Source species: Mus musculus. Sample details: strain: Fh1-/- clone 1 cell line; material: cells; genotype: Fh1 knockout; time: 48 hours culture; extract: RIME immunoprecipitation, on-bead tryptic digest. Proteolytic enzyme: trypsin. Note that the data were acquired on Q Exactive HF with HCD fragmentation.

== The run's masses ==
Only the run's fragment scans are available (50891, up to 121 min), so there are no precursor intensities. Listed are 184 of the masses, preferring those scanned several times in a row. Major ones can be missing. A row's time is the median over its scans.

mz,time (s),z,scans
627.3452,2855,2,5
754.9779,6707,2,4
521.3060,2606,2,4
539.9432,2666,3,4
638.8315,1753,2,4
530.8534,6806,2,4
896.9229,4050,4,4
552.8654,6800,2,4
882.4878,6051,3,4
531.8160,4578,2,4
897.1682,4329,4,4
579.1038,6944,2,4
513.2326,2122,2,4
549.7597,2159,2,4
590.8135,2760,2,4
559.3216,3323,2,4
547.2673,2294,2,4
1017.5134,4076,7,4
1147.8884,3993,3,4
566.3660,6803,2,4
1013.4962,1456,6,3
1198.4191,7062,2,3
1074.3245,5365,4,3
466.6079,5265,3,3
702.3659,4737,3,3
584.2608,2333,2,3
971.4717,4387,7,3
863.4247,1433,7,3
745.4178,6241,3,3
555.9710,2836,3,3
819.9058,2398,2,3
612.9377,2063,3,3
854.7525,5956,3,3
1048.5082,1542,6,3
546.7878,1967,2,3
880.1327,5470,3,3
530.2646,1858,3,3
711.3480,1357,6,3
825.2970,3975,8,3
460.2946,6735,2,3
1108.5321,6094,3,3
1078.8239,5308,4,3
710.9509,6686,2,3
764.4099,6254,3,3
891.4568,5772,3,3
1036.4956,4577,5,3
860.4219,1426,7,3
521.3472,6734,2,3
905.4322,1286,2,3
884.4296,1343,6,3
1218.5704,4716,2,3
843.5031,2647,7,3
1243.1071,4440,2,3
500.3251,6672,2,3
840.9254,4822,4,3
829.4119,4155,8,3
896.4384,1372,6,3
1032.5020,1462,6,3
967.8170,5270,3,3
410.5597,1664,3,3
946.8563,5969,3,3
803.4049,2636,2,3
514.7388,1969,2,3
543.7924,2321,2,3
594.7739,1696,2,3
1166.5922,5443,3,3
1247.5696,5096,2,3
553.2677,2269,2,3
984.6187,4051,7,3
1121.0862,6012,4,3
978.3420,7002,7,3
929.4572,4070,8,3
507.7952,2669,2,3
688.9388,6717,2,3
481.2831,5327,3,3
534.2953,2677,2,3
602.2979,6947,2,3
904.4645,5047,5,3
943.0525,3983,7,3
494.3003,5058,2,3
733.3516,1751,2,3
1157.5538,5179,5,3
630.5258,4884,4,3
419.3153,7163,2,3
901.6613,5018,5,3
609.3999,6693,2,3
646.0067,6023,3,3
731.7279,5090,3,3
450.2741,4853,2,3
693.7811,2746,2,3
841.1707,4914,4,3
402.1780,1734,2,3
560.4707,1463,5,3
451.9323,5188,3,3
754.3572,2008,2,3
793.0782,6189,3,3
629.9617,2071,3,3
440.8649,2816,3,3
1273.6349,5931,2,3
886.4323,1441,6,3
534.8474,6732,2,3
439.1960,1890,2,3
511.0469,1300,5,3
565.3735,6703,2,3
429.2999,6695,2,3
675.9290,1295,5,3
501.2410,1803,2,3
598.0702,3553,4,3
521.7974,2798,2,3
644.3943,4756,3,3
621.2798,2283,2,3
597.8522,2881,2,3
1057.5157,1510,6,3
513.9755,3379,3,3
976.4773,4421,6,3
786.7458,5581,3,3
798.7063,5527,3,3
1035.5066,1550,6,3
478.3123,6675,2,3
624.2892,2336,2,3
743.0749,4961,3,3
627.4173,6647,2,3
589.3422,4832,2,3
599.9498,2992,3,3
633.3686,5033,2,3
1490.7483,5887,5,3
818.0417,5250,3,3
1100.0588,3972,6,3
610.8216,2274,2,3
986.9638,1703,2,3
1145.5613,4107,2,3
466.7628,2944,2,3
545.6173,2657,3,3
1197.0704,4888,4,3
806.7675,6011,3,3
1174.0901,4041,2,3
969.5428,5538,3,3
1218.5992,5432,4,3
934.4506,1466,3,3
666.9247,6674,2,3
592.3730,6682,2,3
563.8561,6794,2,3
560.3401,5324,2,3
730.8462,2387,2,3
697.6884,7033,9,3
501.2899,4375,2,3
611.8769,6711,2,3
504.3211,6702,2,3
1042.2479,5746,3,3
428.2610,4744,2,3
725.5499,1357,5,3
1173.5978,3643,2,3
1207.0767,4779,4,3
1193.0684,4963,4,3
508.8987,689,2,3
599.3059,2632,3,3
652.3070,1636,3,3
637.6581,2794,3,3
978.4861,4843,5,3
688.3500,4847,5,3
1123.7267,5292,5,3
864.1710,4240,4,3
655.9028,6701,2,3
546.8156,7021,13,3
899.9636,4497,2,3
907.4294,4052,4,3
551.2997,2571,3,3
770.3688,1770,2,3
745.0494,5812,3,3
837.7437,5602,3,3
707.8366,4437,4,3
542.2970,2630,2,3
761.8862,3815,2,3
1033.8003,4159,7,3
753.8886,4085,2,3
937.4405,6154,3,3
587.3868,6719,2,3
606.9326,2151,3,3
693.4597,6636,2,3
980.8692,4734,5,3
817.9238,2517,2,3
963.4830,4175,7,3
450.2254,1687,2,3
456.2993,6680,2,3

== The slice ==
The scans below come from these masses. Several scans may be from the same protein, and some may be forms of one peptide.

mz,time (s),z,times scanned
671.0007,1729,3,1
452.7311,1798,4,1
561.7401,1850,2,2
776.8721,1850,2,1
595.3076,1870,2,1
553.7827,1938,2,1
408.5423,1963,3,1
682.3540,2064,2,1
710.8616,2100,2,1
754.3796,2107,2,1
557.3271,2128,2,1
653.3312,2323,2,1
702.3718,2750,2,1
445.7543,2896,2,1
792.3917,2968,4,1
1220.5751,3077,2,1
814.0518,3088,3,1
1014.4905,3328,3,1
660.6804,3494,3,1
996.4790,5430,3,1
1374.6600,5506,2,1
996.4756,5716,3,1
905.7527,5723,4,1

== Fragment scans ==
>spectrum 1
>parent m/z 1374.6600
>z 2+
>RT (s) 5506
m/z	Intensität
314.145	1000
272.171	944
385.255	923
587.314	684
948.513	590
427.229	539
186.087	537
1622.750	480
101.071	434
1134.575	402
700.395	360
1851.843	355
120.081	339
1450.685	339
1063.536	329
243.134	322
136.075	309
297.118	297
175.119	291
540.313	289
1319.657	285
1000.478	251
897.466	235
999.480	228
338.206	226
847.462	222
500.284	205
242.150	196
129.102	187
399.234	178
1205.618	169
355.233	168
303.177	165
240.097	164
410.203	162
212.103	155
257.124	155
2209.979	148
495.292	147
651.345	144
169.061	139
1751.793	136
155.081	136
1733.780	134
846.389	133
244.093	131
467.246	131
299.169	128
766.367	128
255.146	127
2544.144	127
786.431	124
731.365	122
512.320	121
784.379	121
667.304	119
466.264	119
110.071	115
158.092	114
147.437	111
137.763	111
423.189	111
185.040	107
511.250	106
Leading candidate: GQQLLEEVTQGDMNAADTFLSDLPR (0.99)
From: pre-rRNA 2'-O-ribose RNA methyltransferase FTSJ3 (Ftsj3, Q9DBE9)
Identified fragments:
101.071: Q immonium
120.081: F immonium
158.092: a2
169.061: b2-NH3
175.119: y1
186.087: b2
242.150: internal-QL
243.134: internal-LE
255.146: y2-NH3
257.124: internal-QQ
272.171: y2
297.118: b3-NH3
314.145: b3
355.233: internal-QLL
385.255: y3
399.234: a4
410.203: b4-NH3
427.229: b4
500.284: y4
512.320: a5
540.313: b5
587.314: y5
651.345: b6-H2O
700.395: y6
847.462: y7
897.466: b8
948.513: y8
1063.536: y9
1134.575: y10
1205.618: y11
1319.657: y12
1450.685: y13
1622.750: y15
1733.780: y16-NH3
1851.843: y17

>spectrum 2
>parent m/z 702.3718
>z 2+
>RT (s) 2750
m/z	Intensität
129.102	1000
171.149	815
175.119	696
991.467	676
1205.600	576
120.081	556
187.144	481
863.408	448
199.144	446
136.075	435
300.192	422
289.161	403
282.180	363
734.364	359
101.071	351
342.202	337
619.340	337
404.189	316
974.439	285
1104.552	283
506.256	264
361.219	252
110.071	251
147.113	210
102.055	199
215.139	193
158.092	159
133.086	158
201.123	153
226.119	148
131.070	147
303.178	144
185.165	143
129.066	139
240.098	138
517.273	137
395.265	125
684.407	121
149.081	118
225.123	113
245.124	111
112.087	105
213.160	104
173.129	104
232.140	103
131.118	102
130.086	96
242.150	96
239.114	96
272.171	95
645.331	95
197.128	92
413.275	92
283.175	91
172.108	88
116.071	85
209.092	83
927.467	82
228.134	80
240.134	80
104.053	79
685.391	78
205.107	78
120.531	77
Leading candidate: VVTLQEDITTER (0.99)
From: pre-rRNA 2'-O-ribose RNA methyltransferase FTSJ3 (Ftsj3, Q9DBE9)
Identified fragments:
101.071: Q immonium
102.055: E immonium
112.087: R-NH3 immonium
158.092: y1-NH3
171.149: a2
173.129: internal-VT-CO
175.119: y1
187.144: internal-TL-CO
197.128: internal-TL-H2O
199.144: b2
201.123: internal-VT
215.139: internal-TL
242.150: internal-LQ
282.180: b3-H2O
300.192: b3
395.265: b4-H2O
413.275: b4
506.256: y4
619.340: y5
734.364: y6
863.408: y7
974.439: y8-NH3
991.467: y8
1104.552: y9
1205.600: y10

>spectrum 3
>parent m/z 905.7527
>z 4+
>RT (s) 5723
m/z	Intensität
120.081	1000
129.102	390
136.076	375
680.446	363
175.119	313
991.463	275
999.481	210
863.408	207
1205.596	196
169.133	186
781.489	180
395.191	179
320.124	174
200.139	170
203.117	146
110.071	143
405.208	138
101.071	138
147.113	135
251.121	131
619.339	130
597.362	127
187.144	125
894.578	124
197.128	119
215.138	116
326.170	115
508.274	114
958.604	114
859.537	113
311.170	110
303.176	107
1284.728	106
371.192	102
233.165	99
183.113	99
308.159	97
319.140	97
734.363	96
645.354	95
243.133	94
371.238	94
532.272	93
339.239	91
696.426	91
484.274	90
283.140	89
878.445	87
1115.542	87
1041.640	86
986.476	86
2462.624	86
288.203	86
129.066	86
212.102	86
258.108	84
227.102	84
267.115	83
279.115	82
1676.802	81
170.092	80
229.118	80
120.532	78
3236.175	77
Against scan 2, this peptide measures about 2216.25 Da heavier. Shared peaks include scan 2's y1, y5, y6, y7, y8 and y10.
Leading candidate: FMPVSSLIVGVDLVPIKPLPNVVTLQEDITTER (0.90)
From: pre-rRNA 2'-O-ribose RNA methyltransferase FTSJ3 (Ftsj3, Q9DBE9)
Identified fragments:
101.071: Q immonium
120.081: F immonium
175.119: y1
251.121: a2
279.115: b2
311.170: internal-PNV
339.239: internal-PIK
371.192: internal-LQE
405.208: y3
484.274: internal-PVSSL
597.362: internal-PVSSLI
619.339: y5
734.363: y6
863.408: y7
991.463: y8
1205.596: y10

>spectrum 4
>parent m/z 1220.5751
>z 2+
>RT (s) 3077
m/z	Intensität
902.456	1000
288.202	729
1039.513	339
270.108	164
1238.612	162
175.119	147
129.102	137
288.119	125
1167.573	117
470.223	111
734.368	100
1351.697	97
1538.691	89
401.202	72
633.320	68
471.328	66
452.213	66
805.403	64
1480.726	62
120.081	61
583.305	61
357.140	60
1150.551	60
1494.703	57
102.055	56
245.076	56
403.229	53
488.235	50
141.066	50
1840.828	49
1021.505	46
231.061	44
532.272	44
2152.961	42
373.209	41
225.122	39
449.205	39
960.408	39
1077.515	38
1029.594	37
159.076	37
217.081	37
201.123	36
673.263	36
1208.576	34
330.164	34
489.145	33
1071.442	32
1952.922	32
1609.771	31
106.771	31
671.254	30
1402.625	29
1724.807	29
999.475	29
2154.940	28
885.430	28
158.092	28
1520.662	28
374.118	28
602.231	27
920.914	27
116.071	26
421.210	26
Leading candidate: ASEISIDDEELAQHPATTEDIR (0.99)
From: pre-rRNA 2'-O-ribose RNA methyltransferase FTSJ3 (Ftsj3, Q9DBE9)
Identified fragments:
102.055: E immonium
141.066: b2-H2O
158.092: y1-NH3
159.076: b2
175.119: y1
201.123: internal-IS
217.081: internal-SE
231.061: internal-DD
245.076: internal-DE
270.108: b3-H2O
288.119: b3
288.202: y2
330.164: internal-SEI
373.209: a4
374.118: internal-DEE
401.202: b4
403.229: y3
470.223: b5-H2O
488.235: b5
489.145: internal-DDEE
532.272: y4
583.305: b6-H2O
633.320: y5
734.368: y6
805.403: y7
885.430: y8-NH3
902.456: y8
960.408: b9
1021.505: y9-H2O
1039.513: y9
1071.442: b10-H2O
1150.551: y10-NH3
1167.573: y10
1238.612: y11
1351.697: y12
1480.726: y13
1538.691: b14
1609.771: y14
1724.807: y15
1952.922: y17
2152.961: b20

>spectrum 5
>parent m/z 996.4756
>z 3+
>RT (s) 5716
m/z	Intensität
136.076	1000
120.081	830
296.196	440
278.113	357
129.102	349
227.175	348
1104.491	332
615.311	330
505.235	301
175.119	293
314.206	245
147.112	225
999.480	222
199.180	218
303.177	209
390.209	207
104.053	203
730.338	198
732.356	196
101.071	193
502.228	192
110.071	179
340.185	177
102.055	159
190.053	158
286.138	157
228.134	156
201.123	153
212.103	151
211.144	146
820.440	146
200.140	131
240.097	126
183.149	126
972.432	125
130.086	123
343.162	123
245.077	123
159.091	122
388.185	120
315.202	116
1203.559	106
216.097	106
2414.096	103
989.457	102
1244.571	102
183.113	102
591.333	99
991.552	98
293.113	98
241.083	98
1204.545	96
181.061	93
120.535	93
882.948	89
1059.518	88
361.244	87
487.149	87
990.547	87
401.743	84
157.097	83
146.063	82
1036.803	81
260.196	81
Leading candidate: LLSLPLEYWNQFMM[+15.9949]VDQENIDSQR selected as M+2 (0.55); LLSLPLEYWNQFM[+15.9949]MVDQENIDSQR selected as M+2 (0.30); other (0.15)
From: Rac GTPase-activating protein 1 (Racgap1, Q9WVM1)
Identified fragments, assuming the first:
101.071: Q immonium
102.055: E immonium
104.053: M immonium
120.081: F immonium
136.076: Y immonium
159.091: W immonium
175.119: y1
183.113: internal-LS-H2O
183.149: internal-LP-CO
199.180: a2
200.140: internal-NI-CO
201.123: internal-LS
211.144: internal-LP
216.097: internal-SQ
227.175: b2
228.134: internal-NI
293.113: internal-EY
296.196: b3-H2O
303.177: y2
314.206: b3
340.185: internal-PLE
343.162: internal-VDQ
390.209: y3
505.235: y4
732.356: y6
972.432: y8-NH3
989.457: y8
1104.491: y9
1203.559: y10

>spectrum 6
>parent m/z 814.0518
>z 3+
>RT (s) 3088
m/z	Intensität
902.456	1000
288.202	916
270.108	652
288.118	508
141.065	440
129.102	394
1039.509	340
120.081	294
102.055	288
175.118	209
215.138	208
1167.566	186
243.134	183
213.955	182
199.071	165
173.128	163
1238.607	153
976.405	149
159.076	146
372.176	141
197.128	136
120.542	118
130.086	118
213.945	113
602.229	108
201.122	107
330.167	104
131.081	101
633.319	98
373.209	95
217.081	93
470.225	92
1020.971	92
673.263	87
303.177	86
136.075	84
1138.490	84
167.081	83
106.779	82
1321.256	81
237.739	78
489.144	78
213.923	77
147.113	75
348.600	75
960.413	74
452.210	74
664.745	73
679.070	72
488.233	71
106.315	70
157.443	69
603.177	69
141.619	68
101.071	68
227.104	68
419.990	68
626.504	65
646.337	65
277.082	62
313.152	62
Same neutral mass as scan 4, in a different charge state and at about the same time. The peaks in common include that scan's b9, y1, y2, y5, y8, y9, y10 and y11.
Leading candidate: ASEISIDDEELAQHPATTEDIR (0.99)
From: pre-rRNA 2'-O-ribose RNA methyltransferase FTSJ3 (Ftsj3, Q9DBE9)
Identified fragments:
101.071: Q immonium
102.055: E immonium
131.081: a2
141.065: b2-H2O
159.076: b2
173.128: internal-IS-CO
175.118: y1
199.071: internal-SE-H2O
201.122: internal-IS
215.138: internal-EI-CO
217.081: internal-SE
243.134: internal-EI
270.108: b3-H2O
288.118: b3
288.202: y2
330.167: internal-SEI
372.176: internal-EEL
470.225: b5-H2O
488.233: b5
489.144: internal-DDEE
633.319: y5
902.456: y8
960.413: b9
1039.509: y9
1167.566: y10
1238.607: y11

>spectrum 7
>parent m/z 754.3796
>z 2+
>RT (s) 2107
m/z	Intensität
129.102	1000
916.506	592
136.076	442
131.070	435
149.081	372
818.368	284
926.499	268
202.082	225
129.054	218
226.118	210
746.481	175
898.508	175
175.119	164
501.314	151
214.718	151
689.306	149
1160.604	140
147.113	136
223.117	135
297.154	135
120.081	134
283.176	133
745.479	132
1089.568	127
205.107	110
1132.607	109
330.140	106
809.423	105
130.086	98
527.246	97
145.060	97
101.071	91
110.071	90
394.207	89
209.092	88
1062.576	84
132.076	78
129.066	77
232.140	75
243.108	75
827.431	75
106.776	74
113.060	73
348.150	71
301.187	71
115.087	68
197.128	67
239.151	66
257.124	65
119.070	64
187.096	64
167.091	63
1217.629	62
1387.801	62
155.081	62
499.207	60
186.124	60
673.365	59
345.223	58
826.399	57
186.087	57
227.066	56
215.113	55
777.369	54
Leading candidate: VRPASSAASVYAGAGGS (0.90)
From: Keratin, type I cytoskeletal 18 (Krt18, P05784) (or a close relative)
Identified fragments:
136.076: Y immonium
145.060: y2-H2O
202.082: y3-H2O
239.151: b2-NH3
330.140: y5-H2O
348.150: y5
809.423: b9-H2O
827.431: b9
898.508: a10
926.499: b10
1089.568: b11
1132.607: a12
1160.604: b12
1217.629: b13

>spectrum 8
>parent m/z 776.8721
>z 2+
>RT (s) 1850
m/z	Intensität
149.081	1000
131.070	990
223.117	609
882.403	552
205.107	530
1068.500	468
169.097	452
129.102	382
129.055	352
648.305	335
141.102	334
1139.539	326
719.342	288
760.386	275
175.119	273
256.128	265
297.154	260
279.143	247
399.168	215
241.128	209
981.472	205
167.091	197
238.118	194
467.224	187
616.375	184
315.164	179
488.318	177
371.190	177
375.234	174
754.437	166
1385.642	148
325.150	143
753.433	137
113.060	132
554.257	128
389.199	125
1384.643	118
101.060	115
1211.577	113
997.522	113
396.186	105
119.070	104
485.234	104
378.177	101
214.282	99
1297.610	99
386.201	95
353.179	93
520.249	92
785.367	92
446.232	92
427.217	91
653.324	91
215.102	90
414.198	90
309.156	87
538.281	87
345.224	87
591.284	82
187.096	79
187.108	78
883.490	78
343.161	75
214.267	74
Leading candidate: PASSAASVYAGAGGSGSR (0.99)
From: Keratin, type I cytoskeletal 18 (Krt18, P05784) (or a close relative)
Identified fragments:
141.102: a2
169.097: b2
175.119: y1
238.118: b3-H2O
256.128: b3
315.164: a4
325.150: b4-H2O
343.161: b4
386.201: a5
396.186: b5-H2O
414.198: b5
467.224: b6-H2O
485.234: b6
520.249: y6
554.257: b7-H2O
591.284: y7
648.305: y8
653.324: b8-H2O
719.342: y9
882.403: y10
981.472: y11
1068.500: y12
1139.539: y13
1297.610: y15
1384.643: y16
1385.642: y16 13C

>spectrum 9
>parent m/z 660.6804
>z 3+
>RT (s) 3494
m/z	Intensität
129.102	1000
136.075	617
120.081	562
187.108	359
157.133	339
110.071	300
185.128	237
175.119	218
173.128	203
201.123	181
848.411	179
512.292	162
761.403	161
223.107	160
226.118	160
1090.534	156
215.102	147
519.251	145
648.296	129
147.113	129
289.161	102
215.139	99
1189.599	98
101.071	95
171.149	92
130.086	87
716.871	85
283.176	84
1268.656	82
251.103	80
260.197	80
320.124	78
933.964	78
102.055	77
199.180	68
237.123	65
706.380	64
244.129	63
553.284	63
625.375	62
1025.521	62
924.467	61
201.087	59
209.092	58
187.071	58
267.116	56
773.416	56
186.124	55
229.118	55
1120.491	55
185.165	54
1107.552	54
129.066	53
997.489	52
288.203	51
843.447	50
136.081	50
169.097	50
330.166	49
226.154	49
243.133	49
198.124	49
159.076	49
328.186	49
Leading candidate: LASYLDKVK[+114.0317]SLETENR (0.90)
From: Keratin, type I cytoskeletal 18 (Krt18, P05784) (or a close relative)
Identified fragments:
102.055: E immonium
136.075: Y immonium
157.133: a2
175.119: y1
185.128: b2
289.161: y2
330.166: internal-SLE
519.251: y4
648.296: y5
716.871: y11^2
773.416: y12^2
848.411: y7
933.964: y15^2
1090.534: y8
1189.599: y9

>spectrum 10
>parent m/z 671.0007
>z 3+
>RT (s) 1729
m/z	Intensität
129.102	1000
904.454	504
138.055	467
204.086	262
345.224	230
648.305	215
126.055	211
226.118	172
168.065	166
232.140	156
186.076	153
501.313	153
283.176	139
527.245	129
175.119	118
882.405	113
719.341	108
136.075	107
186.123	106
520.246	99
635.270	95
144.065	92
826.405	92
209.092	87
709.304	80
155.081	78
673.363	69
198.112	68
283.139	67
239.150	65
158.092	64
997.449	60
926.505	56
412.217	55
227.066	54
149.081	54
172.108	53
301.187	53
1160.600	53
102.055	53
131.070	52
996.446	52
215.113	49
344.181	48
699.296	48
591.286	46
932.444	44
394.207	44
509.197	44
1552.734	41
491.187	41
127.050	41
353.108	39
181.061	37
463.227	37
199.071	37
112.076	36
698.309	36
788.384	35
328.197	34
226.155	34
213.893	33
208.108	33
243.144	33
Leading candidate: VRPASSAASVYAGAGGSGSR plus O-linked sugar of composition HexNAc1 (+203.079 Da), site not determined (0.90)
From: Keratin, type I cytoskeletal 18 (Krt18, P05784) (or a close relative)
Identified fragments:
136.075: Y immonium
138.055: HexNAc fragment oxonium
144.065: HexNAc fragment oxonium
158.092: y1-NH3
168.065: HexNAc-2H2O oxonium
175.119: y1
186.076: HexNAc-H2O oxonium
204.086: HexNAc oxonium
239.150: b2-NH3
463.227: y5
520.246: y6
591.286: y7
648.305: y8
719.341: y9
882.405: y10
904.454: Y0^2
926.505: b10
1160.600: b12
1552.734: y18

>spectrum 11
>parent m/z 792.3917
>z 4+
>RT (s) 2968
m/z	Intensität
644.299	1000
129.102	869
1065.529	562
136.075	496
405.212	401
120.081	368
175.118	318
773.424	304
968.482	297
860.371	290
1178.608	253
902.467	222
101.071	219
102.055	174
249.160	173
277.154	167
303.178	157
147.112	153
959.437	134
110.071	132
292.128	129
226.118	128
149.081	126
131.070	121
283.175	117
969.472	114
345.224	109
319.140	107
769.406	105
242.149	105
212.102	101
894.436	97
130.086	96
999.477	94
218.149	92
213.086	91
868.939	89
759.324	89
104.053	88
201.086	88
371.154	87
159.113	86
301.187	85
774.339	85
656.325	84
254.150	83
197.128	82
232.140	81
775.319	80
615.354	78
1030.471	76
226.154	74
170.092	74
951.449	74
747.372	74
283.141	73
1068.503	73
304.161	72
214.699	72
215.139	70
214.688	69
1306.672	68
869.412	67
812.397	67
Leading candidate: KSPQGQNEVPKETEAILGTEAVTDPGGEER (0.90)
From: pre-rRNA 2'-O-ribose RNA methyltransferase FTSJ3 (Ftsj3, Q9DBE9)
Identified fragments:
101.071: Q immonium
102.055: E immonium
175.118: y1
212.102: internal-PGG
283.141: internal-PQG
304.161: y2
371.154: internal-TDPG
644.299: y6
656.325: internal-PKETEA
759.324: y7
812.397: b15^2
860.371: y8
868.939: b16^2
869.412: b8
951.449: b9-NH3
959.437: y9
968.482: b9
1030.471: y10
1065.529: b10

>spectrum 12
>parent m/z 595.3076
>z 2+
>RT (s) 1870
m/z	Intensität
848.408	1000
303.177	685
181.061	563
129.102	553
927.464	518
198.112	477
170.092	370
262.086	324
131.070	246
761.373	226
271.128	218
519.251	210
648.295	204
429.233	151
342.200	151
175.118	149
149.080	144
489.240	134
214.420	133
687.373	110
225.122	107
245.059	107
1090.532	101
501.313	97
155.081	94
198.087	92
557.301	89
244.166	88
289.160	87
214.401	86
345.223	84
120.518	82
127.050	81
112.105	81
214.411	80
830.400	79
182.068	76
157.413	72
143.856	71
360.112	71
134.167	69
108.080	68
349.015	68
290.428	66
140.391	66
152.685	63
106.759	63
Relative to scan 9, this peptide measures about 790.42 Da lighter. The peaks in common include scan 9's y1, y2, y4, y5, y7 and y8.
Leading candidate: VK[+114.0317]SLETENR (0.90)
From: Keratin, type I cytoskeletal 18 (Krt18, P05784) (or a close relative)
Identified fragments:
175.118: y1
289.160: y2
342.200: b2
429.233: b3
519.251: y4
648.295: y5
761.373: y6
830.400: y7-H2O
848.408: y7
1090.532: y8

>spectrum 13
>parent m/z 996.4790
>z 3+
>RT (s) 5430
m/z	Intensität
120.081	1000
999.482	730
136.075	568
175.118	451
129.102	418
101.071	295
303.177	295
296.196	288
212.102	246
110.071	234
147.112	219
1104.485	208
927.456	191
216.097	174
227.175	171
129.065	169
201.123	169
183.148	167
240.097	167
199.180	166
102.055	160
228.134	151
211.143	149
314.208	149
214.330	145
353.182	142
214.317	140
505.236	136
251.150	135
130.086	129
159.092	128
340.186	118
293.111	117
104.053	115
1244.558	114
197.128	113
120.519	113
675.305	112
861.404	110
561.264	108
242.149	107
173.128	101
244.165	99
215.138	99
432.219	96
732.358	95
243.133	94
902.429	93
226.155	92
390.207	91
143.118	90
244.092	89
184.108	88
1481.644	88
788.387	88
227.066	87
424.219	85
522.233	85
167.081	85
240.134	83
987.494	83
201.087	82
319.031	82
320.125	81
Leading candidate: LLSLPLEYWNQFMM[+15.9949]VDQENIDSQR selected as M+2 (0.60); LLSLPLEYWNQFM[+15.9949]MVDQENIDSQR selected as M+2 (0.30); other (0.10)
From: Rac GTPase-activating protein 1 (Racgap1, Q9WVM1)
Identified fragments, assuming the first:
101.071: Q immonium
102.055: E immonium
104.053: M immonium
120.081: F immonium
136.075: Y immonium
159.092: W immonium
175.118: y1
199.180: a2
227.175: b2
296.196: b3-H2O
303.177: y2
314.208: b3
340.186: internal-PLE
390.207: y3
505.236: y4
732.358: y6
861.404: y7
1104.485: y9
1481.644: y12

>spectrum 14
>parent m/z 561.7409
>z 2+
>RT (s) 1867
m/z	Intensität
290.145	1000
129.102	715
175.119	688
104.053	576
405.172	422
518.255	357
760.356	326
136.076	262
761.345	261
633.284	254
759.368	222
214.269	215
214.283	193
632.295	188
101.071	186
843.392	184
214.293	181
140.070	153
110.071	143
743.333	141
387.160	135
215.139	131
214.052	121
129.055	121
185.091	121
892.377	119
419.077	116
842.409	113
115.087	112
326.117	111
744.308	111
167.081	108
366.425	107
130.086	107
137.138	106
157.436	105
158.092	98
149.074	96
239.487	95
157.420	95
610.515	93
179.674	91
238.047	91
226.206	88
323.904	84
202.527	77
Leading candidate: ETMQDLN[+0.9840]DR (0.99)
From: Keratin, type I cytoskeletal 18 (Krt18, P05784) (or a close relative)
Identified fragments:
101.071: Q immonium
104.053: M immonium
158.092: y1-NH3
175.119: y1
290.145: y2
387.160: y3-H2O
405.172: y3
518.255: y4
633.284: y5
743.333: y6-H2O
744.308: y6-NH3
761.345: y6
892.377: y7

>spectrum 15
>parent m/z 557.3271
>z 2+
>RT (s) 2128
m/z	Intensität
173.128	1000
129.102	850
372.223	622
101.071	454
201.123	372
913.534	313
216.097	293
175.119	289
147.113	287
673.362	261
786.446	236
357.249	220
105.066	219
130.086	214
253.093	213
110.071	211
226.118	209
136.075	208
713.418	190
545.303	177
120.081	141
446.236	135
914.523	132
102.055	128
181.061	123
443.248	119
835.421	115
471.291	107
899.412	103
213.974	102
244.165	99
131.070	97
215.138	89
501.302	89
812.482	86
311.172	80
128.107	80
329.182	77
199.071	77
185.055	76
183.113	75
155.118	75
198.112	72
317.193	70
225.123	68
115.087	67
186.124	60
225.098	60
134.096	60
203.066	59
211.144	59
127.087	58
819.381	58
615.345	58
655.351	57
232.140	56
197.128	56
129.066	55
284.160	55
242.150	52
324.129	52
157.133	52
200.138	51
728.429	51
Leading candidate: TVTVK[+114.0317]VPQK (0.90)
From: Aldehyde dehydrogenase, mitochondrial (Aldh2, P47738)
Identified fragments:
101.071: Q immonium
129.102: y1-H2O
130.086: y1-NH3
147.113: y1
173.128: a2
183.113: b2-H2O
201.123: b2
284.160: b3-H2O
372.223: y3
443.248: internal-TVK[+114.0317]
471.291: y4
713.418: y5
812.482: y6
913.534: y7

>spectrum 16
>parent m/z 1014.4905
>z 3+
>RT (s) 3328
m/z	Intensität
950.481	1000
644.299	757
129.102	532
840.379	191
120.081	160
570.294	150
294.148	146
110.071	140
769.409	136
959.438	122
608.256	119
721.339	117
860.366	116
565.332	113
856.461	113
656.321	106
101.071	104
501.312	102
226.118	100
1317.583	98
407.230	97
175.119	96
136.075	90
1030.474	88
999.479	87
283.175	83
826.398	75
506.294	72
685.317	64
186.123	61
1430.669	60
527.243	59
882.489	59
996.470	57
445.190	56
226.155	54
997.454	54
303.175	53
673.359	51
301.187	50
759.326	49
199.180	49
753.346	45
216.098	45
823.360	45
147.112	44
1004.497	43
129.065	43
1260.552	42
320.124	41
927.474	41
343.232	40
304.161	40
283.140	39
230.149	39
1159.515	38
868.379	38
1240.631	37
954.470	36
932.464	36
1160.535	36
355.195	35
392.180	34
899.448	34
Leading candidate: SPQGQNEVPKETEAILGTEAVTDPGGEER selected as M+3 (0.90)
From: pre-rRNA 2'-O-ribose RNA methyltransferase FTSJ3 (Ftsj3, Q9DBE9)
Identified fragments:
101.071: Q immonium
175.119: y1
283.140: internal-PQG
304.161: y2
355.195: internal-PKE
644.299: y6
656.321: internal-PKETEA
759.326: y7
823.360: b8-NH3
840.379: b8
860.366: y8
959.438: y9
996.470: b19-NH3^2
1030.474: y10
1159.515: y11
1260.552: y12
1317.583: y13
1430.669: y14

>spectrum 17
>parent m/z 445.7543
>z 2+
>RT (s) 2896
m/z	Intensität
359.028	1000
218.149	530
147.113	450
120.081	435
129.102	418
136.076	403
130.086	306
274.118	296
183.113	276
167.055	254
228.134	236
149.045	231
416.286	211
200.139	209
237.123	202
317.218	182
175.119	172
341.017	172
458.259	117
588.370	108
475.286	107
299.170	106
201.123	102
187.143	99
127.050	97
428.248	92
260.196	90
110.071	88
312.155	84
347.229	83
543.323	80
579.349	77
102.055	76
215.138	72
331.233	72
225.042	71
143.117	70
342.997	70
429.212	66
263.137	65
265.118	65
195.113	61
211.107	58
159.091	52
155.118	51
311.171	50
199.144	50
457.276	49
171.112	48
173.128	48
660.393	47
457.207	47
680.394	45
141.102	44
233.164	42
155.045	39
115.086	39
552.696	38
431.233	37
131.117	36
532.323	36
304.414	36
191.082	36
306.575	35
Leading candidate: [-17.0265]-QVTYVVAK (0.99)
From: pre-rRNA 2'-O-ribose RNA methyltransferase FTSJ3 (Ftsj3, Q9DBE9)
Identified fragments:
129.102: y1-H2O
130.086: y1-NH3
136.076: Y immonium
147.113: y1
183.113: a2
200.139: y2-H2O
201.123: y2-NH3
211.107: b2
218.149: y2
312.155: b3
317.218: y3
416.286: y4
457.207: b4-H2O
579.349: y5
680.394: y6

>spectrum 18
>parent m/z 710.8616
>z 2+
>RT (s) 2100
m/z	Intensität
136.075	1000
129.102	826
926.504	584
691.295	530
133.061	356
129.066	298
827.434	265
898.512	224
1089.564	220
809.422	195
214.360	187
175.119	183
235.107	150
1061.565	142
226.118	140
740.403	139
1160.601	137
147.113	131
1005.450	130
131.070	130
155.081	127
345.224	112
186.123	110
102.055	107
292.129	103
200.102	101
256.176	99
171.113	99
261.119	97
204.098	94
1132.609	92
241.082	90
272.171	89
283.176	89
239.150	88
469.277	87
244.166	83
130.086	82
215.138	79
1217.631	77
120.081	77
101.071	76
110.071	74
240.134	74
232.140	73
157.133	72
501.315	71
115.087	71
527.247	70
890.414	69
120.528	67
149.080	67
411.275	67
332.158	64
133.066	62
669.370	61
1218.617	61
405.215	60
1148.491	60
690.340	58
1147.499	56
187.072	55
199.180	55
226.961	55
Relative to scan 7, this peptide measures about 87.04 Da lighter. The peaks in common include scan 7's b9, b10, b11, b12 and b13. Moved by the same mass: scan 7's y5 to 261.119 (y4 here).
Leading candidate: VRPASSAASVYAGAGG (0.99)
From: Keratin, type I cytoskeletal 18 (Krt18, P05784) (or a close relative)
Identified fragments:
133.061: y2
136.075: Y immonium
200.102: internal-AGA
204.098: y3
239.150: b2-NH3
256.176: b2
261.119: y4
292.129: internal-YAG
332.158: y5
405.215: b9-H2O^2
669.370: b7
740.403: b8
809.422: b9-H2O
827.434: b9
898.512: a10
926.504: b10
1089.564: b11
1132.609: a12
1160.601: b12
1217.631: b13

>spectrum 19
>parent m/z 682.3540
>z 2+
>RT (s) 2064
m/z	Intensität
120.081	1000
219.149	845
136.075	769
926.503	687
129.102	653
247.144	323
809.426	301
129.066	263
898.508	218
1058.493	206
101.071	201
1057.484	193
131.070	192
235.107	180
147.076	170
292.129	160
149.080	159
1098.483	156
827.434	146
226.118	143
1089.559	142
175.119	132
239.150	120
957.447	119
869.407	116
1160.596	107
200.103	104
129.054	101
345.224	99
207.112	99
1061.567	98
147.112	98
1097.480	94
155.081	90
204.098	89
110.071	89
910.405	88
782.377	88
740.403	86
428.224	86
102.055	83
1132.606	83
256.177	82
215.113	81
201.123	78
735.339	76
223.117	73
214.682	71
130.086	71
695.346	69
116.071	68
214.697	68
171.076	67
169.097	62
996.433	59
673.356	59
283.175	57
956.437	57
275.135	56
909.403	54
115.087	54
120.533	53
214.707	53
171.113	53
Against scan 18, this peptide measures about 57.02 Da lighter. The peaks in common include that scan's b2, b8, b9, b10, b11 and b12. Shifted by that mass: that scan's y4 to 204.098 (y3 here), y5 to 275.135 (y4 here).
Leading candidate: VRPASSAASVYAGAG (0.99)
From: Keratin, type I cytoskeletal 18 (Krt18, P05784) (or a close relative)
Identified fragments:
129.066: y2-H2O
136.075: Y immonium
147.076: y2
200.103: internal-AGA
204.098: y3
239.150: b2-NH3
256.177: b2
275.135: y4
292.129: internal-YAG
740.403: b8
809.426: b9-H2O
827.434: b9
898.508: a10
926.503: b10
1061.567: a11
1089.559: b11
1132.606: a12
1160.596: b12

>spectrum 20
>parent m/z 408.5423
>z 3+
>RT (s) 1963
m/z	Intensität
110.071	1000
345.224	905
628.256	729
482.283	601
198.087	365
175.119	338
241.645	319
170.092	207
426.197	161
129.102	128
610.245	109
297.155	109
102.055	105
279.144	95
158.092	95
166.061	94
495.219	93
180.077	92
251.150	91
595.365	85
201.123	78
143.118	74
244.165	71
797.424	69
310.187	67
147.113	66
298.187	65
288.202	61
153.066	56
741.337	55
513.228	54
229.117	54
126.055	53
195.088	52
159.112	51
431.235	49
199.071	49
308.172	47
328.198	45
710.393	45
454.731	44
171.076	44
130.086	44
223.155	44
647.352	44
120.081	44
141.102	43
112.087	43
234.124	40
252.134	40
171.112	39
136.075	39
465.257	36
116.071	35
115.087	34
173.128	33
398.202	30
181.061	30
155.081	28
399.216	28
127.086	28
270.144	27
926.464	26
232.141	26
Leading candidate: [-17.0265]-QSVESDIHGLR (0.90)
From: Keratin, type I cytoskeletal 18 (Krt18, P05784) (or a close relative)
Identified fragments:
102.055: E immonium
110.071: H immonium
112.087: R-NH3 immonium
143.118: internal-GL-CO
158.092: y1-NH3
171.076: a2
171.112: internal-GL
175.119: y1
181.061: b2-H2O
195.088: internal-HG
199.071: b2
201.123: internal-VE-CO
223.155: internal-IH-CO
229.117: internal-VE
241.645: y4^2
251.150: internal-IH
270.144: a3
288.202: y2
298.187: y5^2
308.172: internal-IHG
328.198: y3-NH3
345.224: y3
399.216: y7^2
454.731: y8-H2O^2
465.257: y4-NH3
482.283: y4
595.365: y5
710.393: y6
797.424: y7
926.464: y8

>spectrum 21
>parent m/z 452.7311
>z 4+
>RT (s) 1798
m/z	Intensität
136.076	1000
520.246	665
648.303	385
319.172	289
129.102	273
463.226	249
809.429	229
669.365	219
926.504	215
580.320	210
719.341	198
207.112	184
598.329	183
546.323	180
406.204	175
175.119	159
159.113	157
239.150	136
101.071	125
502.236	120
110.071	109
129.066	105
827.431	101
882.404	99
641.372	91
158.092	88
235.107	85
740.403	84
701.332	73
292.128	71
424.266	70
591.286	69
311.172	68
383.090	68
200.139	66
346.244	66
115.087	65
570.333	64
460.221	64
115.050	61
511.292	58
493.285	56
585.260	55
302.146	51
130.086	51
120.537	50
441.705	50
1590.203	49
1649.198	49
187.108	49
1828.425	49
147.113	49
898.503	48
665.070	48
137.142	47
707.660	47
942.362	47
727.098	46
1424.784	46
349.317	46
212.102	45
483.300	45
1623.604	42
Against scan 8, the neutral mass is about 255.17 Da heavier. Recurring here: scan 8's y1, y6, y7, y8, y9 and y10. Moved by the same mass: that scan's b2 to 424.266 (b4 here), b3 to 511.292 (b5 here), b4 to 598.329 (b6 here), b5 to 669.365 (b7 here), b6 to 740.403 (b8 here).
Leading candidate: VRPASSAASVYAGAGGSGSR (0.99)
From: Keratin, type I cytoskeletal 18 (Krt18, P05784) (or a close relative)
Identified fragments:
101.071: internal-AG-CO
115.050: internal-GG
129.066: internal-AG
136.076: Y immonium
158.092: y1-NH3
159.113: internal-SV-CO
175.119: y1
187.108: internal-SV
207.112: internal-YA-CO
235.107: internal-YA
239.150: b2-NH3
292.128: internal-YAG
302.146: y3-NH3
319.172: y3
406.204: y4
424.266: b4
441.705: y10^2
463.226: y5
483.300: a5
493.285: b5-H2O
502.236: y6-H2O
511.292: b5
520.246: y6
570.333: a6
580.320: b6-H2O
591.286: y7
598.329: b6
641.372: a7
648.303: y8
669.365: b7
701.332: y9-H2O
719.341: y9
740.403: b8
809.429: b9-H2O
827.431: b9
882.404: y10
898.503: a10
926.504: b10

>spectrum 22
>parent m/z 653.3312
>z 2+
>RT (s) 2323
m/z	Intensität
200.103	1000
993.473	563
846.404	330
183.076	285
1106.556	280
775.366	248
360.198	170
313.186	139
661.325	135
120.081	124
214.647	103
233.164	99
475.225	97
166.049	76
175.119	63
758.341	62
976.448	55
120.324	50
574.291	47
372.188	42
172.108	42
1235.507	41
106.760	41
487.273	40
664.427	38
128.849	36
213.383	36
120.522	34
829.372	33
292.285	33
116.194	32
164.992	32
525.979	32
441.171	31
Leading candidate: AQIFANSVDNAR (0.99)
From: Keratin, type I cytoskeletal 18 (Krt18, P05784) (or a close relative)
Identified fragments:
120.081: F immonium
172.108: a2
175.119: y1
183.076: b2-NH3
200.103: b2
313.186: b3
360.198: y3
372.188: internal-ANSV
475.225: y4
574.291: y5
661.325: y6
758.341: y7-NH3
775.366: y7
829.372: y8-NH3
846.404: y8
976.448: y9-NH3
993.473: y9
1106.556: y10

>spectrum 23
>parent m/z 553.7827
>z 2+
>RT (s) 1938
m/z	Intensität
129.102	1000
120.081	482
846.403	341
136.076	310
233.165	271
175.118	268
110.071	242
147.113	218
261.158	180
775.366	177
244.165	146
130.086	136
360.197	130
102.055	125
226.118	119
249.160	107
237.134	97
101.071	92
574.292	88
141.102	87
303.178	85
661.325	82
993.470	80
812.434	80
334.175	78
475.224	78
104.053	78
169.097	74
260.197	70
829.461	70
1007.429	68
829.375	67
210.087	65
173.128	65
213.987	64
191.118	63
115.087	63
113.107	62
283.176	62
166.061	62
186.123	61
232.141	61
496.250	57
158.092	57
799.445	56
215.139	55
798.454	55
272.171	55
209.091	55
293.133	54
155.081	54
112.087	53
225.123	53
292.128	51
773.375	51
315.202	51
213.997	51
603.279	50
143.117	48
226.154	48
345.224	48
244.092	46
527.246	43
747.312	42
Compared with scan 22, this peptide measures about 199.10 Da lighter. The peaks in common include scan 22's y1, y3, y4, y5, y6, y7, y8 and y9.
Leading candidate: IFANSVDNAR (0.99)
From: Keratin, type I cytoskeletal 18 (Krt18, P05784) (or a close relative)
Identified fragments:
112.087: R-NH3 immonium
120.081: F immonium
158.092: y1-NH3
175.118: y1
233.165: a2
261.158: b2
360.197: y3
475.224: y4
574.292: y5
661.325: y6
775.366: y7
829.375: y8-NH3
846.403: y8
993.470: y9

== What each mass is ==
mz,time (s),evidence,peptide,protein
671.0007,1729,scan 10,"VRPASSAASVYAGAGGSGSR plus O-linked sugar of composition HexNAc1 (+203.079 Da), site not determined",Krt18 (or a close relative)
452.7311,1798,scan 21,VRPASSAASVYAGAGGSGSR,Krt18 (or a close relative)
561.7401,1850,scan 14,ETMQDLN[+0.9840]DR,Krt18 (or a close relative)
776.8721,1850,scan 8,PASSAASVYAGAGGSGSR,Krt18 (or a close relative)
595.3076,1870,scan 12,VK[+114.0317]SLETENR,Krt18 (or a close relative)
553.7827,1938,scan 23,IFANSVDNAR,Krt18 (or a close relative)
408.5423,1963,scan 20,[-17.0265]-QSVESDIHGLR,Krt18 (or a close relative)
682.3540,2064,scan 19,VRPASSAASVYAGAG,Krt18 (or a close relative)
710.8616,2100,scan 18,VRPASSAASVYAGAGG,Krt18 (or a close relative)
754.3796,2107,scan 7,VRPASSAASVYAGAGGS,Krt18 (or a close relative)
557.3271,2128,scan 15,TVTVK[+114.0317]VPQK,Aldh2
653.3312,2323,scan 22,AQIFANSVDNAR,Krt18 (or a close relative)
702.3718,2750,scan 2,VVTLQEDITTER,Ftsj3
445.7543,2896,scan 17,[-17.0265]-QVTYVVAK,Ftsj3
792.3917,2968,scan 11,KSPQGQNEVPKETEAILGTEAVTDPGGEER,Ftsj3
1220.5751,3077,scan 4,ASEISIDDEELAQHPATTEDIR,Ftsj3
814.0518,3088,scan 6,ASEISIDDEELAQHPATTEDIR,Ftsj3
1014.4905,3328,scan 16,SPQGQNEVPKETEAILGTEAVTDPGGEER selected as M+3,Ftsj3
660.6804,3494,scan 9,LASYLDKVK[+114.0317]SLETENR,Krt18 (or a close relative)
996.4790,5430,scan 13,LLSLPLEYWNQFMM[+15.9949]VDQENIDSQR selected as M+2 (site uncertain),Racgap1
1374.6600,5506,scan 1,GQQLLEEVTQGDMNAADTFLSDLPR,Ftsj3
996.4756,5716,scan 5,LLSLPLEYWNQFMM[+15.9949]VDQENIDSQR selected as M+2 (site uncertain),Racgap1
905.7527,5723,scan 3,FMPVSSLIVGVDLVPIKPLPNVVTLQEDITTER,Ftsj3

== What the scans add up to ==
- Scans 1, 2, 3, 4, 6, 11, 16 and 17: 7 peptides of pre-rRNA 2'-O-ribose RNA methyltransferase FTSJ3 (Ftsj3, Q9DBE9). These scans cover residues 65-97, 270-291, 426-450, 575-604 and 788-795 of its 838 residues.
- Scans 7, 8, 9, 10, 12, 14, 18, 19, 20, 21, 22 and 23: 11 peptides of Keratin, type I cytoskeletal 18 (Krt18, P05784). These scans cover residues 27-46, 74-98, 131-142 and 169-179 of its 423 residues.